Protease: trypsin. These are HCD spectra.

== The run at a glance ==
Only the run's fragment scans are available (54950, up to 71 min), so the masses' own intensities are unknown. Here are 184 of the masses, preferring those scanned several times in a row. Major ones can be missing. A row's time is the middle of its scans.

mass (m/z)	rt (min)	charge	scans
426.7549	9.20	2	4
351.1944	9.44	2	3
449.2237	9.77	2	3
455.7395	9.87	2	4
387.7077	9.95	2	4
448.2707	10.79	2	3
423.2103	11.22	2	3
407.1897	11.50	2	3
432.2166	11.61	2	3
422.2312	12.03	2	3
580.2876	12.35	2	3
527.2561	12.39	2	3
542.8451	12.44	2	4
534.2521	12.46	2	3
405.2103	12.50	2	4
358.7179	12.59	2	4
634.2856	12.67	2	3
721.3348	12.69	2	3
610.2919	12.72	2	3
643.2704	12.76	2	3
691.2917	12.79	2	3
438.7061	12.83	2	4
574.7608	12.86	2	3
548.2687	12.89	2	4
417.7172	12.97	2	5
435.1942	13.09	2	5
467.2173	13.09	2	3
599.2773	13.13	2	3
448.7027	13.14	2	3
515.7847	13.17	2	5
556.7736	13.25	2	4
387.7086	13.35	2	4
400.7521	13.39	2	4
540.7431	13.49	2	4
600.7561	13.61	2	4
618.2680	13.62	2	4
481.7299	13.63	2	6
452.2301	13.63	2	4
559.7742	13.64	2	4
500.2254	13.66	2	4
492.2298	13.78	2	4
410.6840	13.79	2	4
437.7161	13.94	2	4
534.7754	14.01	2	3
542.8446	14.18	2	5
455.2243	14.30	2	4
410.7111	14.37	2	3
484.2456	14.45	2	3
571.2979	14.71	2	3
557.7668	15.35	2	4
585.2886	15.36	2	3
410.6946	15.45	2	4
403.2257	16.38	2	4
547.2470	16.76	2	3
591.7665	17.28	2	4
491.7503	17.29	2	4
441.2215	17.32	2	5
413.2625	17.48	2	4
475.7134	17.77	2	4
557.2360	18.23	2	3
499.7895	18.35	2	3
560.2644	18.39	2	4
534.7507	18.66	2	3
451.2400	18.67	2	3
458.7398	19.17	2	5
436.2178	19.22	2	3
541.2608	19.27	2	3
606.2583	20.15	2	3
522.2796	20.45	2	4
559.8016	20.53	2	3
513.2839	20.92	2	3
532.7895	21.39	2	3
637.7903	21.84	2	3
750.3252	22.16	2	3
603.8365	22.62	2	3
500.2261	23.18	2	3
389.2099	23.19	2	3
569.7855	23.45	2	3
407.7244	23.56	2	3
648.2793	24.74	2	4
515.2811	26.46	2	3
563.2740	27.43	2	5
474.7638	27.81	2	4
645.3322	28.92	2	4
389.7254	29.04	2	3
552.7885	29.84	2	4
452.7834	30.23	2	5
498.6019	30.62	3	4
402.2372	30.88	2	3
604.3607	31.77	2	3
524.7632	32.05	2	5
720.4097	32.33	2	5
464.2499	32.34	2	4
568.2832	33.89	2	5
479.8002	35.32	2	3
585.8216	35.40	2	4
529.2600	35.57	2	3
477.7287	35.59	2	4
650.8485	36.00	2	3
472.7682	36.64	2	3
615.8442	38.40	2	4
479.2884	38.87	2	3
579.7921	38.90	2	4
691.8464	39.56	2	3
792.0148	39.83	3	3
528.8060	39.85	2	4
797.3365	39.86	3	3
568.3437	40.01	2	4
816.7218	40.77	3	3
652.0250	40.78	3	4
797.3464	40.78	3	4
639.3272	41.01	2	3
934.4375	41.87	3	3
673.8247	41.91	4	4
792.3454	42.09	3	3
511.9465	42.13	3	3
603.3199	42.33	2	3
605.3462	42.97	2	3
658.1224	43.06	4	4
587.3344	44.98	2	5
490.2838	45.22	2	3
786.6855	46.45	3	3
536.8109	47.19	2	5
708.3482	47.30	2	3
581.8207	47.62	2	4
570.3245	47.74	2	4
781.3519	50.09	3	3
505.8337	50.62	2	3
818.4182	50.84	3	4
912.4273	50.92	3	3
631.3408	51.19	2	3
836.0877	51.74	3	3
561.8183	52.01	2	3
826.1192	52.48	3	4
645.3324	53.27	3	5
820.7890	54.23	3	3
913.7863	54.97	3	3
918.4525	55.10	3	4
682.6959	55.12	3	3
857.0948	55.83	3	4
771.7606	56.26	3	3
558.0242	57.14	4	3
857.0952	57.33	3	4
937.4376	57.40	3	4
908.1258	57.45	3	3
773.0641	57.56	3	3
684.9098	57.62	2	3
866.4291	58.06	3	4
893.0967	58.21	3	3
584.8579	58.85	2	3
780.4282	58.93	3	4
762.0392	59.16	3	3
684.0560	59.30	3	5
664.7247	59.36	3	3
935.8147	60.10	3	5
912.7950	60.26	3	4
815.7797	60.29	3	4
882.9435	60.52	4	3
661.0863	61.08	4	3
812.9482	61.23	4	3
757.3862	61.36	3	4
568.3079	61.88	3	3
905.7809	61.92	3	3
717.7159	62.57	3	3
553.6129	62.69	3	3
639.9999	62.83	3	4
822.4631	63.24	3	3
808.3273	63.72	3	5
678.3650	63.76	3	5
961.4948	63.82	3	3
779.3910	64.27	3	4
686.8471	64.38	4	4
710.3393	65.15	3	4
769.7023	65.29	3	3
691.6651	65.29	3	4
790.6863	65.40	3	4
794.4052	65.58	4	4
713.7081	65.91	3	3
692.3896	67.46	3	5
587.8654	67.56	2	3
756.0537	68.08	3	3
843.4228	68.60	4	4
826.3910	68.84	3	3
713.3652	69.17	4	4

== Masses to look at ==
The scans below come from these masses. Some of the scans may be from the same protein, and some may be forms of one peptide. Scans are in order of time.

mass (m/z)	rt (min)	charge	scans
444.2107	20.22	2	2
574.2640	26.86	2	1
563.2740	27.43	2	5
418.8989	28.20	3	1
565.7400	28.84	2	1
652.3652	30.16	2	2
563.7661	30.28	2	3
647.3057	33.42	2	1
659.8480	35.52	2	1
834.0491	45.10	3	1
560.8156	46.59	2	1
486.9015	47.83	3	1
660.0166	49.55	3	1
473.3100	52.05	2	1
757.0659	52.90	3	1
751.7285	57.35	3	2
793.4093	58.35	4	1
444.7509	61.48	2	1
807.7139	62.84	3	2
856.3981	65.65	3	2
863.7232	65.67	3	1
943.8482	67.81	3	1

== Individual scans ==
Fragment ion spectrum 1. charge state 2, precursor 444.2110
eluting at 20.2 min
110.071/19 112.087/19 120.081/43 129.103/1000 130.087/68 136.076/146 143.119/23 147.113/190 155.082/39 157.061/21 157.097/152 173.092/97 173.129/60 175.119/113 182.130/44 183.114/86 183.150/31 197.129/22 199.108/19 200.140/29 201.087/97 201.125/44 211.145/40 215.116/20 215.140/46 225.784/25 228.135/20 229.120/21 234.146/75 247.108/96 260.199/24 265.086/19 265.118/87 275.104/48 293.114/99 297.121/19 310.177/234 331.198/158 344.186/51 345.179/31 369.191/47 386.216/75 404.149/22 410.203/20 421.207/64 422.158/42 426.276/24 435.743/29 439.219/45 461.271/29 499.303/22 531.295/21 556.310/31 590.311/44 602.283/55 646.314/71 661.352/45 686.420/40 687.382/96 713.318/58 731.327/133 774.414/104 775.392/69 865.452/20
Best match: GVEYEYK, probability 85%
Ions assigned: a2 (129.103); y1-NH3 (130.087); imm Y (136.076); y1 (147.113); b2 (157.097); internal VE-CO (201.125); internal VE (229.120); internal EY-CO (265.118); internal EY-H2O (275.104); internal EY (293.114); y2 (310.177); internal EYE-H2O (404.149); y3-H2O (421.207); internal EYE (422.158); y3 (439.219); y4 (602.283); y5-H2O (713.318); y5 (731.327)

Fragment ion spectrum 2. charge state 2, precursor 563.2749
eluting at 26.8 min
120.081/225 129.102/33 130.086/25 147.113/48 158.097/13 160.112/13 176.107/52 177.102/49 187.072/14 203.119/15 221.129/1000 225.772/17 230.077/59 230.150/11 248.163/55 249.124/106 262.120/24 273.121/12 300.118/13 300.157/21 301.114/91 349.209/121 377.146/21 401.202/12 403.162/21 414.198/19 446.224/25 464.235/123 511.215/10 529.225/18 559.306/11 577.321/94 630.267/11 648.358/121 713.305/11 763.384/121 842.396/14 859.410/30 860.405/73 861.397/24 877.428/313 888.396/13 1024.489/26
Best match: TFNDALDTTK, probability 99%
Ions assigned: imm F (120.081); y1-H2O (129.102); y1-NH3 (130.086); y1 (147.113); internal DA (187.072); a2 (221.129); internal ND (230.077); y2-H2O (230.150); y2 (248.163); b2 (249.124); internal FN (262.120); internal DAL (300.157); internal NDA (301.114); y3 (349.209); internal FND (377.146); internal ALDT (401.202); internal NDAL (414.198); y4-H2O (446.224); y4 (464.235); y5-H2O (559.306); y5 (577.321); y6 (648.358); y7 (763.384); y8-H2O (859.410); y8-NH3 (860.405); y8 (877.428); y9 (1024.489)

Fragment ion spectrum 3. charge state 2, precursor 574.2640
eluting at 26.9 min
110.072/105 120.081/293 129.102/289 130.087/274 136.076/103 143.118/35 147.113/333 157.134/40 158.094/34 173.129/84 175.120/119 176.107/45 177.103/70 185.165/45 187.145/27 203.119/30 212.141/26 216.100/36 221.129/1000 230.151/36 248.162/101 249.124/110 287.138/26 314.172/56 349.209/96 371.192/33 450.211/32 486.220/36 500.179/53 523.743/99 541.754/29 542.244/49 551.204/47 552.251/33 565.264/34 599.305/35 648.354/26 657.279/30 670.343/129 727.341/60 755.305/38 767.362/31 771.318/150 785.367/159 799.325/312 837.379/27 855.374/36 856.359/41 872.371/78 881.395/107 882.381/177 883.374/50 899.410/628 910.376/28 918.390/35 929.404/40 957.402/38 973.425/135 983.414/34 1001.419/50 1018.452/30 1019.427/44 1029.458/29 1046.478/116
Compared with scan 2, this peptide measures about 21.98 Da heavier. Shared peaks include scan 2's b2, y1, y2, y3 and y6. Moved by the same mass: that scan's y7 to 785.367, y8 to 899.410, y9 to 1046.478.
Best match: TFNDALDTTK plus a sodium ion in place of a proton (+21.982 Da), site not determined, probability 90%
Ions assigned: imm F (120.081); y1-H2O (129.102); y1-NH3 (130.087); y1 (147.113); a2 (221.129); y2-H2O (230.151); y2 (248.162); b2 (249.124); y3 (349.209); y8++ (450.211); b4 (500.179); y9++ (523.743); precursor-H2O++ (565.264); y6 (648.354); y7-H2O (767.362); y7 (785.367); b7 (799.325); y8-H2O (881.395); y8-NH3 (882.381); y8 (899.410); a9 (973.425); b9-H2O (983.414); b9 (1001.419); y9-NH3 (1029.458); y9 (1046.478)

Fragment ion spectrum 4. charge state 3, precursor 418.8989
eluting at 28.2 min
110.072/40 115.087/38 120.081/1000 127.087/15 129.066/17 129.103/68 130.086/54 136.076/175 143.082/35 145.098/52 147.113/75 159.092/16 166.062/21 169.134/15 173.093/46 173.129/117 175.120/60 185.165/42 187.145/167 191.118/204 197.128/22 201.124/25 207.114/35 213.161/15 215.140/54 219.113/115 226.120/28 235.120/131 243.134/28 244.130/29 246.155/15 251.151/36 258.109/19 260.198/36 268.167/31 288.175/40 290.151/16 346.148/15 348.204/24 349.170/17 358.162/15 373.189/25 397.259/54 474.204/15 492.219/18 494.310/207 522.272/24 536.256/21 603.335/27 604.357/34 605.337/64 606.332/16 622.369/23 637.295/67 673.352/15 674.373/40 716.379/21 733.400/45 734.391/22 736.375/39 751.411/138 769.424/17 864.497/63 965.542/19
Best match: FAATIEQPHLK, probability 99%
Ions assigned: imm H (110.072); internal AA-CO (115.087); imm F (120.081); y1-H2O (129.103); y1-NH3 (130.086); internal AA (143.082); internal AT-CO (145.098); y1 (147.113); internal AT (173.093); internal TI-CO (187.145); a2 (191.118); internal TI-H2O (197.128); internal TI (215.140); b2 (219.113); internal QP (226.120); internal PH (235.120); internal IE (243.134); internal AAT (244.130); internal HL (251.151); internal EQ (258.109); y2 (260.198); b3 (290.151); internal PHL (348.204); b4-H2O (373.189); y3 (397.259); internal EQPH (492.219); y4 (494.310); y5-NH3 (605.337); y5 (622.369); y6-H2O (733.400); y6-NH3 (734.391); y6 (751.411); y7 (864.497); y8 (965.542)

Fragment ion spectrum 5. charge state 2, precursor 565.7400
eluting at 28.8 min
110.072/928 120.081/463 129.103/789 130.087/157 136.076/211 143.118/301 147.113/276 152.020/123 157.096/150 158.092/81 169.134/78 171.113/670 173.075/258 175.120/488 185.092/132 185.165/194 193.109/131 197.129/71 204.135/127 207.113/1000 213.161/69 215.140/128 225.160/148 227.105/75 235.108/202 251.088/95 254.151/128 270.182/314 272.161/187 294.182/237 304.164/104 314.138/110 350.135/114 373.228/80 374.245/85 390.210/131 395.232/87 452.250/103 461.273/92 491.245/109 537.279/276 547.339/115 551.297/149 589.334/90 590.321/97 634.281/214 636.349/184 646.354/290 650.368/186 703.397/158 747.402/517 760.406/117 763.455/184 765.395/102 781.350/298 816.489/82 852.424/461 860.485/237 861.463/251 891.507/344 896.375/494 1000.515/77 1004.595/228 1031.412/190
Best match: SFDFSNEER, probability 98%
Ions assigned: imm F (120.081); y1-NH3 (158.092); y1 (175.120); a2 (207.113); b2 (235.108); y2 (304.164); b3 (350.135); y5 (634.281); y6 (781.350); y7 (896.375)
Another precursor seems to contribute: VAVITGGASGLGK, charge 2, m/z 565.33; its peaks: y1 (147.113); b2 (171.113); y2 (204.135); b3 (270.182); y5 (461.273); y7 (589.334); y8 (646.354); y9 (747.402); y10 (860.485)

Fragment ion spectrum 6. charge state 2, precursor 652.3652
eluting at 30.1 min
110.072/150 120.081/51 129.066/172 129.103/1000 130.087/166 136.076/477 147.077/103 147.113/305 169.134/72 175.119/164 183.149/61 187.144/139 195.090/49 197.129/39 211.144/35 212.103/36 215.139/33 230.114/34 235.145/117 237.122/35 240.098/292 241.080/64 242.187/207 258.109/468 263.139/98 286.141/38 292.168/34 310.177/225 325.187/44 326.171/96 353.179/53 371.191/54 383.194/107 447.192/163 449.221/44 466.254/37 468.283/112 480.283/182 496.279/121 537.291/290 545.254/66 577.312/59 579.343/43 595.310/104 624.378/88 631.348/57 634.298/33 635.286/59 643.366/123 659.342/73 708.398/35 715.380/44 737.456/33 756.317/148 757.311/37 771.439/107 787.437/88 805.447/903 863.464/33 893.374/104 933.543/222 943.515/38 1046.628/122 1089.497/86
Best match: EQLKPIDGLYK, probability 99%
Ions assigned: y1-H2O (129.103); y1-NH3 (130.087); imm Y (136.076); y1 (147.113); internal PI-CO (183.149); internal PI (211.144); a2 (230.114); b2-H2O (240.098); b2-NH3 (241.080); internal LK (242.187); b2 (258.109); internal IDG (286.141); y2-H2O (292.168); y2 (310.177); internal PID (326.171); b3-H2O (353.179); b3 (371.191); internal PIDG (383.194); y4 (480.283); internal PIDGL (496.279); y5 (595.310); precursor-H2O++ (643.366); internal PIDGLY (659.342); y6 (708.398); y7-H2O (787.437); y7 (805.447); b8-H2O (863.464); y8 (933.543); y9 (1046.628)

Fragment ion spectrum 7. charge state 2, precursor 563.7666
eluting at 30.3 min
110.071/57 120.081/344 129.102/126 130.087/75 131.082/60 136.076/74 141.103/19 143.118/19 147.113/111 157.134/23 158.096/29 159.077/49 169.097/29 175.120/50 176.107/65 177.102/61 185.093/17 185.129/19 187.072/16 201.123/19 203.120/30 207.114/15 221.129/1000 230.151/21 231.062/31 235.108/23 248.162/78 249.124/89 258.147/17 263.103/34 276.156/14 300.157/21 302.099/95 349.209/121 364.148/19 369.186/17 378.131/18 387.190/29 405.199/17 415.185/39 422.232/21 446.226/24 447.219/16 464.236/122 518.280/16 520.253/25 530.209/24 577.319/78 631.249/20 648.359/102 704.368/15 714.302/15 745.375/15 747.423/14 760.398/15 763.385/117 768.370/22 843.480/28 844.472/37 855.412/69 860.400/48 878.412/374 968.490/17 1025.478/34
Against scan 2, this peptide measures about 0.98 Da heavier. Recurring here: scan 2's b2, y1, y2, y3, y4, y5, y6 and y7. Moved by the same mass: that scan's y8 to 878.412, y9 to 1025.478.
Best match: TFN[+0.9840]DALDTTK, probability 99%
Ions assigned: imm F (120.081); y1-H2O (129.102); y1-NH3 (130.087); y1 (147.113); internal AL-CO (157.134); internal DA-CO (159.077); internal AL (185.129); internal DA (187.072); a2 (221.129); y2-H2O (230.151); internal N[+0.9840]D (231.062); internal FN[+0.9840]-CO (235.108); y2 (248.162); b2 (249.124); internal FN[+0.9840] (263.103); internal DAL (300.157); internal N[+0.9840]DA (302.099); y3 (349.209); b3 (364.148); internal FN[+0.9840]D (378.131); internal N[+0.9840]DAL (415.185); y4-H2O (446.226); y4 (464.236); y5 (577.319); y6 (648.359); y7-H2O (745.375); y7 (763.385); y8-H2O (860.400); y8 (878.412); y9 (1025.478)

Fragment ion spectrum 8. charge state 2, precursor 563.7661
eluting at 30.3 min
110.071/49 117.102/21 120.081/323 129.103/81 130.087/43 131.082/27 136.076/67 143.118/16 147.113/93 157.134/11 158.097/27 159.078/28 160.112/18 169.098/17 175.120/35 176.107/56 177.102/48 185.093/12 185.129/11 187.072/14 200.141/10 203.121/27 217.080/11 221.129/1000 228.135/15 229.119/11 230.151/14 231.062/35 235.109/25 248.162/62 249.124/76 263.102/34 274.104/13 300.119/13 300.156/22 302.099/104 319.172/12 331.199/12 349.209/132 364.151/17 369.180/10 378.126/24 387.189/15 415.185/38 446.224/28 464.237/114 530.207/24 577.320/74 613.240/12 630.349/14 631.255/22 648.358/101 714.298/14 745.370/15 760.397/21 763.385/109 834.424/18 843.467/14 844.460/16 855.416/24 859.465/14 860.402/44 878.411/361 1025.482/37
The same precursor as scan 7 and at about the same time. Recurring here: scan 7's y2, y3, y4, y5, y6, y7, y8 and y9.
Best match: TFN[+0.9840]DALDTTK, probability 99%
Ions assigned: imm F (120.081); y1-H2O (129.103); y1-NH3 (130.087); y1 (147.113); internal AL-CO (157.134); internal DA-CO (159.078); internal AL (185.129); internal DA (187.072); a2 (221.129); internal LD (229.119); y2-H2O (230.151); internal N[+0.9840]D (231.062); internal FN[+0.9840]-CO (235.109); y2 (248.162); b2 (249.124); internal FN[+0.9840] (263.102); internal DAL (300.156); internal N[+0.9840]DA (302.099); y3-H2O (331.199); y3 (349.209); b3 (364.151); internal N[+0.9840]DAL (415.185); y4-H2O (446.224); y4 (464.237); y5 (577.320); y6-H2O (630.349); y6 (648.358); y7-H2O (745.370); y7 (763.385); y8-H2O (860.402); y8 (878.411); y9 (1025.482)

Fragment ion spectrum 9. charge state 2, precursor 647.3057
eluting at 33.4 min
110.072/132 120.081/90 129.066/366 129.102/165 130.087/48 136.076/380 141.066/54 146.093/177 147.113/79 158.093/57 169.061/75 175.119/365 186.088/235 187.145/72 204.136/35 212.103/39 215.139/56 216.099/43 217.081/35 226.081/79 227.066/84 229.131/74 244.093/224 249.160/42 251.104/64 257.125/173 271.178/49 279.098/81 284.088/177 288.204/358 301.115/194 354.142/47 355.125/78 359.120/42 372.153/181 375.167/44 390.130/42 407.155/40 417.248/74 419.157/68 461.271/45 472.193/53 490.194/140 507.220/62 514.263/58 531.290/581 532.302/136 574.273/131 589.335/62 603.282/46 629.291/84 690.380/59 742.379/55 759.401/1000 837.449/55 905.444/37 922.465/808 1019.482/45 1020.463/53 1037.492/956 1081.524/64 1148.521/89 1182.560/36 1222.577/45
Best match: AGQDYLDNELR, probability 99%
Ions assigned: b2 (129.066); imm Y (136.076); y1-NH3 (158.093); y1 (175.119); internal GQ (186.088); internal QD-CO (216.099); a3 (229.131); internal QD (244.093); internal DY-CO (251.104); b3 (257.125); y2-NH3 (271.178); internal DY (279.098); y2 (288.204); internal GQD (301.115); b4-H2O (354.142); b4-NH3 (355.125); internal DNE (359.120); b4 (372.153); internal QDY (407.155); y3 (417.248); y4-NH3 (514.263); y4 (531.290); y9-H2O++ (574.273); y10-NH3++ (603.282); y5-NH3 (629.291); y6-NH3 (742.379); y6 (759.401); y7-NH3 (905.444); y7 (922.465); y8-H2O (1019.482); y8-NH3 (1020.463); y8 (1037.492); y9-NH3 (1148.521); y10 (1222.577)

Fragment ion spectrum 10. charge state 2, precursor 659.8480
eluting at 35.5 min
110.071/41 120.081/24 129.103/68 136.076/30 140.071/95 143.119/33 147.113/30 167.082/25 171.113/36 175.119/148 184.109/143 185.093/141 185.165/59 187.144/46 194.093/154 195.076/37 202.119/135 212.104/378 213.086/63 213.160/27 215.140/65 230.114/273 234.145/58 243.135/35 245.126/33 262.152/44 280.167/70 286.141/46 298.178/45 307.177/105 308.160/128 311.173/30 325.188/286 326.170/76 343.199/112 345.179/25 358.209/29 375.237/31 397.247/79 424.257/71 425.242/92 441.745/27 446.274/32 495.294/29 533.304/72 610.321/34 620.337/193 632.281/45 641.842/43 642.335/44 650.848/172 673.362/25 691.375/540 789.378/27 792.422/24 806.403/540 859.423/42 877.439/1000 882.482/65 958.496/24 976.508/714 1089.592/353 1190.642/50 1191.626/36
Best match: QTIVADASSALSR, probability 99%
Ions assigned: internal VA-CO (143.119); internal VA (171.113); y1 (175.119); internal IV-CO (185.165); internal TI-CO (187.144); a2 (202.119); b2-H2O (212.104); b2-NH3 (213.086); internal IV (213.160); internal TI (215.140); b2 (230.114); y2-NH3 (245.126); y2 (262.152); internal VAD (286.141); b3-H2O (325.188); b3-NH3 (326.170); b3 (343.199); y3-NH3 (358.209); y3 (375.237); b4-H2O (424.257); b4-NH3 (425.242); y4 (446.274); b5-H2O (495.294); y5 (533.304); b6-H2O (610.321); y6 (620.337); precursor-H2O++ (650.848); y7-H2O (673.362); y7 (691.375); y8-NH3 (789.378); y8 (806.403); y9-H2O (859.423); y9 (877.439); y10-H2O (958.496); y10 (976.508); y11 (1089.592); y12 (1190.642)

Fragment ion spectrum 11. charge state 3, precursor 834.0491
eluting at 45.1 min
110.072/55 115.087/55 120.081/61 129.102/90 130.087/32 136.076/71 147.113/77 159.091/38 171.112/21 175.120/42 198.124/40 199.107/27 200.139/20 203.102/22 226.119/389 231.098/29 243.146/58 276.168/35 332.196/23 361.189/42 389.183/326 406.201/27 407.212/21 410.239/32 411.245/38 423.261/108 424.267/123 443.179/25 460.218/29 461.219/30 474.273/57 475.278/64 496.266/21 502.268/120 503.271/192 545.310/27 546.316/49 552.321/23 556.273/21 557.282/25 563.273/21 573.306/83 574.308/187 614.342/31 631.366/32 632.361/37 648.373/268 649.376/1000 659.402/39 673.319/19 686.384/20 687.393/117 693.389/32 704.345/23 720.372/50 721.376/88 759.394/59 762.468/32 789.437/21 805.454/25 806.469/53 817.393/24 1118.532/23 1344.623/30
Best match: ANWGTPTDEIAPETEEPVTEGEK, probability 60%
Ions assigned: y1-H2O (129.102); y1-NH3 (130.087); y1 (147.113); imm W (159.091); y5 (563.273); y7 (759.394); y10 (1118.532); y12 (1344.623)

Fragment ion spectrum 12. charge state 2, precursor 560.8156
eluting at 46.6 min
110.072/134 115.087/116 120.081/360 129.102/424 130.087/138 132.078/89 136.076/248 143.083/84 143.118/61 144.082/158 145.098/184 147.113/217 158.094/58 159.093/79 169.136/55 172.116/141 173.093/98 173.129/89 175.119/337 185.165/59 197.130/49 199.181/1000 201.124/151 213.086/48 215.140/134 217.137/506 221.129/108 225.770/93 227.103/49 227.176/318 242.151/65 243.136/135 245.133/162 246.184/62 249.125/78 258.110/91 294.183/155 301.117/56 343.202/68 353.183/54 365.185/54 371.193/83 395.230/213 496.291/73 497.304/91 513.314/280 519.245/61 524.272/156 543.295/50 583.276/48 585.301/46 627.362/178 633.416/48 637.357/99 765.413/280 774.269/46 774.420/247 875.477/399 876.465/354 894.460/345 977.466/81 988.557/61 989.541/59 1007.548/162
Best match: LLEGALETFK, probability 99%
Ions assigned: imm F (120.081); y1-H2O (129.102); y1-NH3 (130.087); y1 (147.113); a2 (199.181); b2 (227.176); internal GAL (242.151); internal EGA (258.110); y2 (294.183); internal LEGA (371.193); y3 (395.230); y4 (524.272); y5 (637.357); y7 (765.413); y8 (894.460); y9-H2O (989.541); y9 (1007.548)

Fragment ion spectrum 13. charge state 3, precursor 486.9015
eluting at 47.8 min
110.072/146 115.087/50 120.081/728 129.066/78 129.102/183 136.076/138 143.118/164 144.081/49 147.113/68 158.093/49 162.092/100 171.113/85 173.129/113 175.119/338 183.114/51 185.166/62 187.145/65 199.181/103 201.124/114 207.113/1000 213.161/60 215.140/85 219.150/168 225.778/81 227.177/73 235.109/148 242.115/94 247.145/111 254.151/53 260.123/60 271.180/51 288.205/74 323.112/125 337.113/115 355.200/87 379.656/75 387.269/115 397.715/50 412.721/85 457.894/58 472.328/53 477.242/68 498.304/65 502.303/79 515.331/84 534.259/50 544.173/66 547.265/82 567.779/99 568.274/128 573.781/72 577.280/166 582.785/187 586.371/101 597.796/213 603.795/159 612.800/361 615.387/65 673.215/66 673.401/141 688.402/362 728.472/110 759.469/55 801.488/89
Best match: SFAAEEISAQVLR, carrying a calcium ion in place of two protons (+37.947 Da) at an undetermined site, probability 90%
Ions assigned: imm F (120.081); y1-NH3 (158.093); internal IS-CO (173.129); y1 (175.119); internal IS-H2O (183.114); internal VL-CO (185.166); internal IS (201.124); a2 (207.113); internal VL (213.161); b2 (235.109); y2-NH3 (271.180); y2 (288.205); y3 (387.269); y12+++ (457.894); y8++ (477.242); y4-NH3 (498.304); y4 (515.331); y10-H2O++ (568.274); y10++ (577.280); y5 (586.371); y11-H2O++ (603.795); y11++ (612.800); b6 (673.215); y6 (673.401)

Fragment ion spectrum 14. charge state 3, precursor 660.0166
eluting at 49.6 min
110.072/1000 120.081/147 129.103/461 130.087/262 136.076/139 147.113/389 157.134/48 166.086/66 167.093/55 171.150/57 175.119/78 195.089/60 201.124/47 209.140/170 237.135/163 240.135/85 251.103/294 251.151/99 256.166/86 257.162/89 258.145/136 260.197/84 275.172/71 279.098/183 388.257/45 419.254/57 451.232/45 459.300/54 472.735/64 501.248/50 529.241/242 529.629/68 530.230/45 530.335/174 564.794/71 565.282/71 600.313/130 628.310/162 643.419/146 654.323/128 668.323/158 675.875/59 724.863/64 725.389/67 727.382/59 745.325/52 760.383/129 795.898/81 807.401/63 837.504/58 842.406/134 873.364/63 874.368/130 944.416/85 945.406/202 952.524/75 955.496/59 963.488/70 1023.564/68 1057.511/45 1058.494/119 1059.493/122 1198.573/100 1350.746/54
Best match: DYIHVVDLADGHIAALQK, probability 99%
Ions assigned: imm H (110.072); y1-H2O (129.103); y1-NH3 (130.087); imm Y (136.076); y1 (147.113); internal GH-CO (167.093); internal GH (195.089); internal HV-CO (209.140); internal HV (237.135); a2 (251.103); internal IH (251.151); internal IAA (256.166); y2-H2O (257.162); y2-NH3 (258.145); y2 (275.172); b2 (279.098); y3 (388.257); y8++ (419.254); internal HVVD (451.232); y4 (459.300); a4 (501.248); b4 (529.241); y15+++ (529.629); y5 (530.335); a5 (600.313); b5 (628.310); y6 (643.419); b12++ (668.323); y13++ (675.875); b13++ (724.863); b6 (727.382); b14++ (760.383); b15++ (795.898); y8 (837.504); b7 (842.406); y9 (952.524); b8 (955.496); y10 (1023.564); b11 (1198.573); y13 (1350.746)

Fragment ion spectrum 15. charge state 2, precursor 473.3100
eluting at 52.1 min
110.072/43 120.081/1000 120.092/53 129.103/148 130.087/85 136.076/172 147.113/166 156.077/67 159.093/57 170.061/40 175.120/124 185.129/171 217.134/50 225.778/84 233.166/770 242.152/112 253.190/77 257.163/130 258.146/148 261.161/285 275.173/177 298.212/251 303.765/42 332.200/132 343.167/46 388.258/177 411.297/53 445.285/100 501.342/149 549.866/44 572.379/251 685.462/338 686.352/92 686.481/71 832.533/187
Best match: IFLALLQK, probability 99%
Ions assigned: imm F (120.081); y1-H2O (129.103); y1-NH3 (130.087); y1 (147.113); internal LA (185.129); a2 (233.166); internal LQ (242.152); y2-H2O (257.163); y2-NH3 (258.146); b2 (261.161); y2 (275.173); internal LAL (298.212); internal FLA (332.200); y3 (388.258); internal LALL (411.297); b4 (445.285); y4 (501.342); y5 (572.379); y6 (685.462); y7 (832.533)

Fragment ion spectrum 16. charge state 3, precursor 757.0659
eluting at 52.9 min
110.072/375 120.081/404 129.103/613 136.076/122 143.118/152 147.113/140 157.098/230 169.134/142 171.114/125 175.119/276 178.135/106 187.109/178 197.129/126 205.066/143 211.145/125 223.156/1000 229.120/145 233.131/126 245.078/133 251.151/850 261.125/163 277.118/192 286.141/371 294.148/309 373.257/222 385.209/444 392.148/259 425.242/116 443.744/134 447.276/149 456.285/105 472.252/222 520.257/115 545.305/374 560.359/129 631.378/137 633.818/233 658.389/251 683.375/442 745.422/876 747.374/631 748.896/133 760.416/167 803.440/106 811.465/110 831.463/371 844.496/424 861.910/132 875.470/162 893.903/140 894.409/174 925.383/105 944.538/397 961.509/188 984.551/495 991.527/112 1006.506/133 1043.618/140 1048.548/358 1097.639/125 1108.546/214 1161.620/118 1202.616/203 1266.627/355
Best match: HIPVIDQTGM[+15.9949]IGM[+15.9949]VSIGDVVR, probability 90%
Ions assigned: imm H (110.072); y1 (175.119); a2 (223.156); b2 (251.151); internal IGD (286.141); y3 (373.257); internal PVID (425.242); b8-H2O++ (443.744); b4 (447.276); b9-H2O++ (472.252); y5 (545.305); b5 (560.359); y6 (658.389); y7 (745.422); b7 (803.440); y8 (844.496); b9 (961.509); y10-CH4SO (984.551); y9 (991.527); y10 (1048.548); y11-CH4SO (1097.639); b10 (1108.546)
Another precursor seems to contribute: VGLDVFEDEPYMKPGLADM[+15.9949]K, charge 3, m/z 757.37; its peaks: y1 (147.113); b2 (157.098); y2 (294.148); b4 (385.209); y7 (747.374); y8 (875.470); y9 (1006.506); y11 (1266.627)

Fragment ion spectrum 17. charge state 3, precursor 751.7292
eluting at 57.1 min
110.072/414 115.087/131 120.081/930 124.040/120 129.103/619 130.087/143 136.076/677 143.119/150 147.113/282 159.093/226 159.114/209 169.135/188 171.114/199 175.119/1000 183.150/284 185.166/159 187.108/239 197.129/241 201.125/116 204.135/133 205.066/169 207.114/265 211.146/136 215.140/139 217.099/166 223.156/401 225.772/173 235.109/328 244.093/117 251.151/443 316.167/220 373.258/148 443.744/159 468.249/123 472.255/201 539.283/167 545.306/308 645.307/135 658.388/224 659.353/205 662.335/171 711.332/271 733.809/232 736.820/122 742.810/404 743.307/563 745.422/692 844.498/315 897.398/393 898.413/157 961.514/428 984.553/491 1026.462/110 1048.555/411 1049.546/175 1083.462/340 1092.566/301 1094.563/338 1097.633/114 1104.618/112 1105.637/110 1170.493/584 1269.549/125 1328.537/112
Relative to scan 16, the neutral mass is about 16.01 Da lighter. Recurring here: scan 16's b9, y1, y3, y5, y6, y7, y8 and y10.
Best match: HIPVIDQTGMIGM[+15.9949]VSIGDVVR, probability 99%
Ions assigned: imm H (110.072); y1 (175.119); a2 (223.156); b2 (251.151); y3 (373.258); b8-H2O++ (443.744); b9-H2O++ (472.255); y5 (545.306); y6 (658.388); y7 (745.422); y8 (844.498); b9 (961.514); y10-CH4SO (984.553); y10 (1048.555); y20-H2O++ (1049.546); b10 (1092.566); y11-CH4SO (1097.633)
Another precursor seems to contribute: FSVSGEGEGDATYGK, charge 2, m/z 752.33; its peaks: y1 (147.113); y2 (204.135); b2 (235.109); y4 (468.249); y5 (539.283); y7 (711.332); y9 (897.398); y11 (1083.462); y12 (1170.493)

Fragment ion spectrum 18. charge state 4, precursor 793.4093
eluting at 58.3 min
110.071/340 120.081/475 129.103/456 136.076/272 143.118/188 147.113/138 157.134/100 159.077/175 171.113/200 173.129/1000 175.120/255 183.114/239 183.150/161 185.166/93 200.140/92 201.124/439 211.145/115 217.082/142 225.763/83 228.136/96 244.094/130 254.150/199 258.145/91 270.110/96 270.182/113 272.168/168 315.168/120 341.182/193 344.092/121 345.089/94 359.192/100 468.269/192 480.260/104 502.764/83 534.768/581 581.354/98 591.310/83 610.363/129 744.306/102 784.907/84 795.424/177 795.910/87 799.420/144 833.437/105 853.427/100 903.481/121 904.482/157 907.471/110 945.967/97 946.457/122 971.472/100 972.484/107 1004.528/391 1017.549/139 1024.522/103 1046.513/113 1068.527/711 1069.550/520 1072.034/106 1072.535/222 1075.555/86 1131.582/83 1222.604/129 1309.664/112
Best match: no reliable match

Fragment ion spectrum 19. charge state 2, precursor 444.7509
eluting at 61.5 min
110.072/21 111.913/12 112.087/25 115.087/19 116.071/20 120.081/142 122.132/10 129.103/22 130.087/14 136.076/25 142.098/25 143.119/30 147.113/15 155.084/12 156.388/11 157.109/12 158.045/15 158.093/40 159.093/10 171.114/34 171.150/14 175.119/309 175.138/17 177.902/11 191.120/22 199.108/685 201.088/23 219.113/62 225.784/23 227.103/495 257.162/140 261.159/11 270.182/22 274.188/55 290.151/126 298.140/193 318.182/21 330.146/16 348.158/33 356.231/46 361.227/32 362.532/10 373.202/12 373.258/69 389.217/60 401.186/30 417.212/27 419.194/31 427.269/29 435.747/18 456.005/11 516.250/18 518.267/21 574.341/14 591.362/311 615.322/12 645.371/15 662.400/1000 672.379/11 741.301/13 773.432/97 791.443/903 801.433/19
Best match: PEAFAVVR, probability 99%
Ions assigned: imm R-NH3 (112.087); imm F (120.081); internal AV-CO (143.119); y1-H2O (157.109); y1-NH3 (158.093); internal AV (171.114); y1 (175.119); internal AF-CO (191.120); a2 (199.108); internal EA (201.088); internal AF (219.113); b2 (227.103); y2-NH3 (257.162); internal AVV (270.182); y2 (274.188); internal AFA (290.151); b3 (298.140); internal FAV (318.182); internal EAF-H2O (330.146); internal EAF (348.158); y3-NH3 (356.231); y3 (373.258); internal AFAV (389.217); internal EAFA (419.194); y4-NH3 (427.269); precursor-H2O++ (435.747); b5 (516.250); y5-NH3 (574.341); y5 (591.362); y6-NH3 (645.371); y6 (662.400); y7-H2O (773.432); y7 (791.443)

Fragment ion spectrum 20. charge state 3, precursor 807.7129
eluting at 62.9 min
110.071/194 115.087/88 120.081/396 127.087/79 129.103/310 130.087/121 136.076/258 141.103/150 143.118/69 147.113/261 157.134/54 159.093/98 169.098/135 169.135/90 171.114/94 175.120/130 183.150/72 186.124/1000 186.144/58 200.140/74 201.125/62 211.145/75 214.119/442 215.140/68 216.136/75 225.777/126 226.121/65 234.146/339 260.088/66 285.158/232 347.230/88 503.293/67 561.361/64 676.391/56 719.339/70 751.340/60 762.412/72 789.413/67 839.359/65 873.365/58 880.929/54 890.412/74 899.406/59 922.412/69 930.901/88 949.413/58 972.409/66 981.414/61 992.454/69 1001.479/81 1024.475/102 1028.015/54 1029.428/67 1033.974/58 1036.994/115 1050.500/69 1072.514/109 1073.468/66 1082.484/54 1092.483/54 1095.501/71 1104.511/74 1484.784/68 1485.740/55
Best match: NVAAGM[+15.9949]TGGLAYILDEDDTLISK with a potassium ion in place of a proton (+37.956 Da) (unlocalised), probability 40%
Ions assigned: y1-H2O (129.103); y1-NH3 (130.087); imm Y (136.076); internal VA-CO (143.118); y1 (147.113); internal VA (171.114); a2 (186.124); internal IS (201.125); b2 (214.119); internal TL (215.140); y2-H2O (216.136); y2 (234.146); b3 (285.158); y3 (347.230); y5 (561.361); y6 (676.391); y16++ (880.929); y19-H2O++ (1024.475); y21-CH4SO++ (1072.514); y21-H2O++ (1095.501); y21++ (1104.511)

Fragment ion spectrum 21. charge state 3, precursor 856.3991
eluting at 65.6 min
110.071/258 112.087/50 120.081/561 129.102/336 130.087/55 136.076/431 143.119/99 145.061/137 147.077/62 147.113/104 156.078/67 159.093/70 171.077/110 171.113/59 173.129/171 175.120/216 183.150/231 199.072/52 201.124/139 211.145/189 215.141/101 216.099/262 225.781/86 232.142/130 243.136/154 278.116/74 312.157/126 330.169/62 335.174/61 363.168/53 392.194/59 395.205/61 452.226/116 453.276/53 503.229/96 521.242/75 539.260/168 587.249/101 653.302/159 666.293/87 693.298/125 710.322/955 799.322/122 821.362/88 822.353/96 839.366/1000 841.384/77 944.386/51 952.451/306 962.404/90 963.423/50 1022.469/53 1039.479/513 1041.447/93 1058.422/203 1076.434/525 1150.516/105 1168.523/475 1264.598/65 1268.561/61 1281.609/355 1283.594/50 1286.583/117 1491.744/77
Best match: SGAFGTYDYNPLLESLEGNSGYGR, probability 90%
Ions assigned: imm R-NH3 (112.087); imm F (120.081); imm Y (136.076); b2 (145.061); internal SL-CO (173.129); y1 (175.120); internal PL-CO (183.150); internal SL (201.124); internal PL (211.145); internal LE-CO (215.141); b3 (216.099); y2 (232.142); internal LE (243.136); internal YN (278.116); internal LES-H2O (312.157); internal LES (330.169); a4 (335.174); b4 (363.168); y3 (395.205); y4 (452.226); b6-H2O (503.229); b6 (521.242); y5 (539.260); y6 (653.302); b7-H2O (666.293); y7-NH3 (693.298); y7 (710.322); b8 (799.322); y8-H2O (821.362); y8 (839.366); b9-H2O (944.386); y9 (952.451); y10 (1039.479); b10-H2O (1058.422); b10 (1076.434); y11-H2O (1150.516); y11 (1168.523); b12-H2O (1268.561); y12 (1281.609); b12 (1286.583); y14 (1491.744)

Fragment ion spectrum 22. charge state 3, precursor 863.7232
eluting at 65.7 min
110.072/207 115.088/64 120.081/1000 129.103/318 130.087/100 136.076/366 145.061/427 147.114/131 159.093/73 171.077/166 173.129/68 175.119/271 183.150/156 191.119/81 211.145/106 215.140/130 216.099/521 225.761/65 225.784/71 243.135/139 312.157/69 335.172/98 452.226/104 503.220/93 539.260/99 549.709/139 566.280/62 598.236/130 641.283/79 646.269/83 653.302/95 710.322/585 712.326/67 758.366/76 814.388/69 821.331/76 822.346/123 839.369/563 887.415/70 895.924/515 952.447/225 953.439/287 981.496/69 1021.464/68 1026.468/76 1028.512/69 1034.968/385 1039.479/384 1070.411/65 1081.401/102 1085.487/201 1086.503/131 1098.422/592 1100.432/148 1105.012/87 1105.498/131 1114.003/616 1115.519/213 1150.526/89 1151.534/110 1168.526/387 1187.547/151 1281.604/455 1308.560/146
Best match: no confident match

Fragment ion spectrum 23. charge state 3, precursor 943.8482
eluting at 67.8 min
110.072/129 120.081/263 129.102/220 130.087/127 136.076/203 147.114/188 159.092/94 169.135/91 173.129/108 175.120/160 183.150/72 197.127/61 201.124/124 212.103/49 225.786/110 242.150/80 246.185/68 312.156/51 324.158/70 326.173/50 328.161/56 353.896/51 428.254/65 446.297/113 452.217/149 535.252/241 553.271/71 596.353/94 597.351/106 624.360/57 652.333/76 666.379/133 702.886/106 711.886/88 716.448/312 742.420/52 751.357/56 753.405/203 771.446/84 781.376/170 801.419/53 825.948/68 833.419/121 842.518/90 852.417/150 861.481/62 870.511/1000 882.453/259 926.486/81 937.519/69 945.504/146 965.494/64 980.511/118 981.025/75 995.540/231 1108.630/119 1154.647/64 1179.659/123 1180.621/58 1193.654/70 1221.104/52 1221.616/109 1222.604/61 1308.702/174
Best match: KGELPVFVPPEQTVEALLESGYSLVK, probability 99%
Ions assigned: imm F (120.081); y1-H2O (129.102); y1-NH3 (130.087); imm Y (136.076); y1 (147.114); internal PV-CO (169.135); internal TV-CO (173.129); internal PV (197.127); internal TV (201.124); y2 (246.185); internal PPE (324.158); b4 (428.254); y4 (446.297); internal PPEQ (452.217); b6 (624.360); internal PPEQTV (652.333); y6 (666.379); b13-H2O++ (702.886); b13++ (711.886); y7 (753.405); b7 (771.446); b15++ (825.948); a8 (842.518); b8 (870.511); y8 (882.453); y18++ (980.511); y9 (995.540); y10 (1108.630); y11 (1179.659); b11 (1193.654); y12 (1308.702)

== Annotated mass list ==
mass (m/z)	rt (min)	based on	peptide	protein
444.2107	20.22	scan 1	GVEYEYK	-
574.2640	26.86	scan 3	TFNDALDTTK plus a sodium ion in place of a proton (+21.982 Da), site not determined	-
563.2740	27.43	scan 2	TFNDALDTTK	-
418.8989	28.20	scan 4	FAATIEQPHLK	-
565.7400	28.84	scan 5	SFDFSNEER	-
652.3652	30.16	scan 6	EQLKPIDGLYK	-
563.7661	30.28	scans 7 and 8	TFN[+0.9840]DALDTTK	-
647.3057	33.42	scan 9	AGQDYLDNELR	-
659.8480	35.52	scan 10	QTIVADASSALSR	-
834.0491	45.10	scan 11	ANWGTPTDEIAPETEEPVTEGEK (uncertain)	-
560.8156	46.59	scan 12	LLEGALETFK	-
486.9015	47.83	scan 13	SFAAEEISAQVLR with a calcium ion in place of two protons (+37.947 Da) (unlocalised)	-
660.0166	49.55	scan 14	DYIHVVDLADGHIAALQK	-
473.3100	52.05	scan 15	IFLALLQK	-
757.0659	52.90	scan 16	HIPVIDQTGM[+15.9949]IGM[+15.9949]VSIGDVVR	-
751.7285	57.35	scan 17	HIPVIDQTGMIGM[+15.9949]VSIGDVVR	-
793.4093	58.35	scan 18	unknown	-
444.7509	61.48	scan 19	PEAFAVVR	Protein translocase subunit SecA (A0A3B6GRW8)
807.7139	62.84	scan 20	NVAAGM[+15.9949]TGGLAYILDEDDTLISK with a potassium ion in place of a proton (+37.956 Da); the site is not settled (only a guess)	-
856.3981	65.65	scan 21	SGAFGTYDYNPLLESLEGNSGYGR	-
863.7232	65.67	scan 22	unknown	-
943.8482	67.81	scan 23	KGELPVFVPPEQTVEALLESGYSLVK	-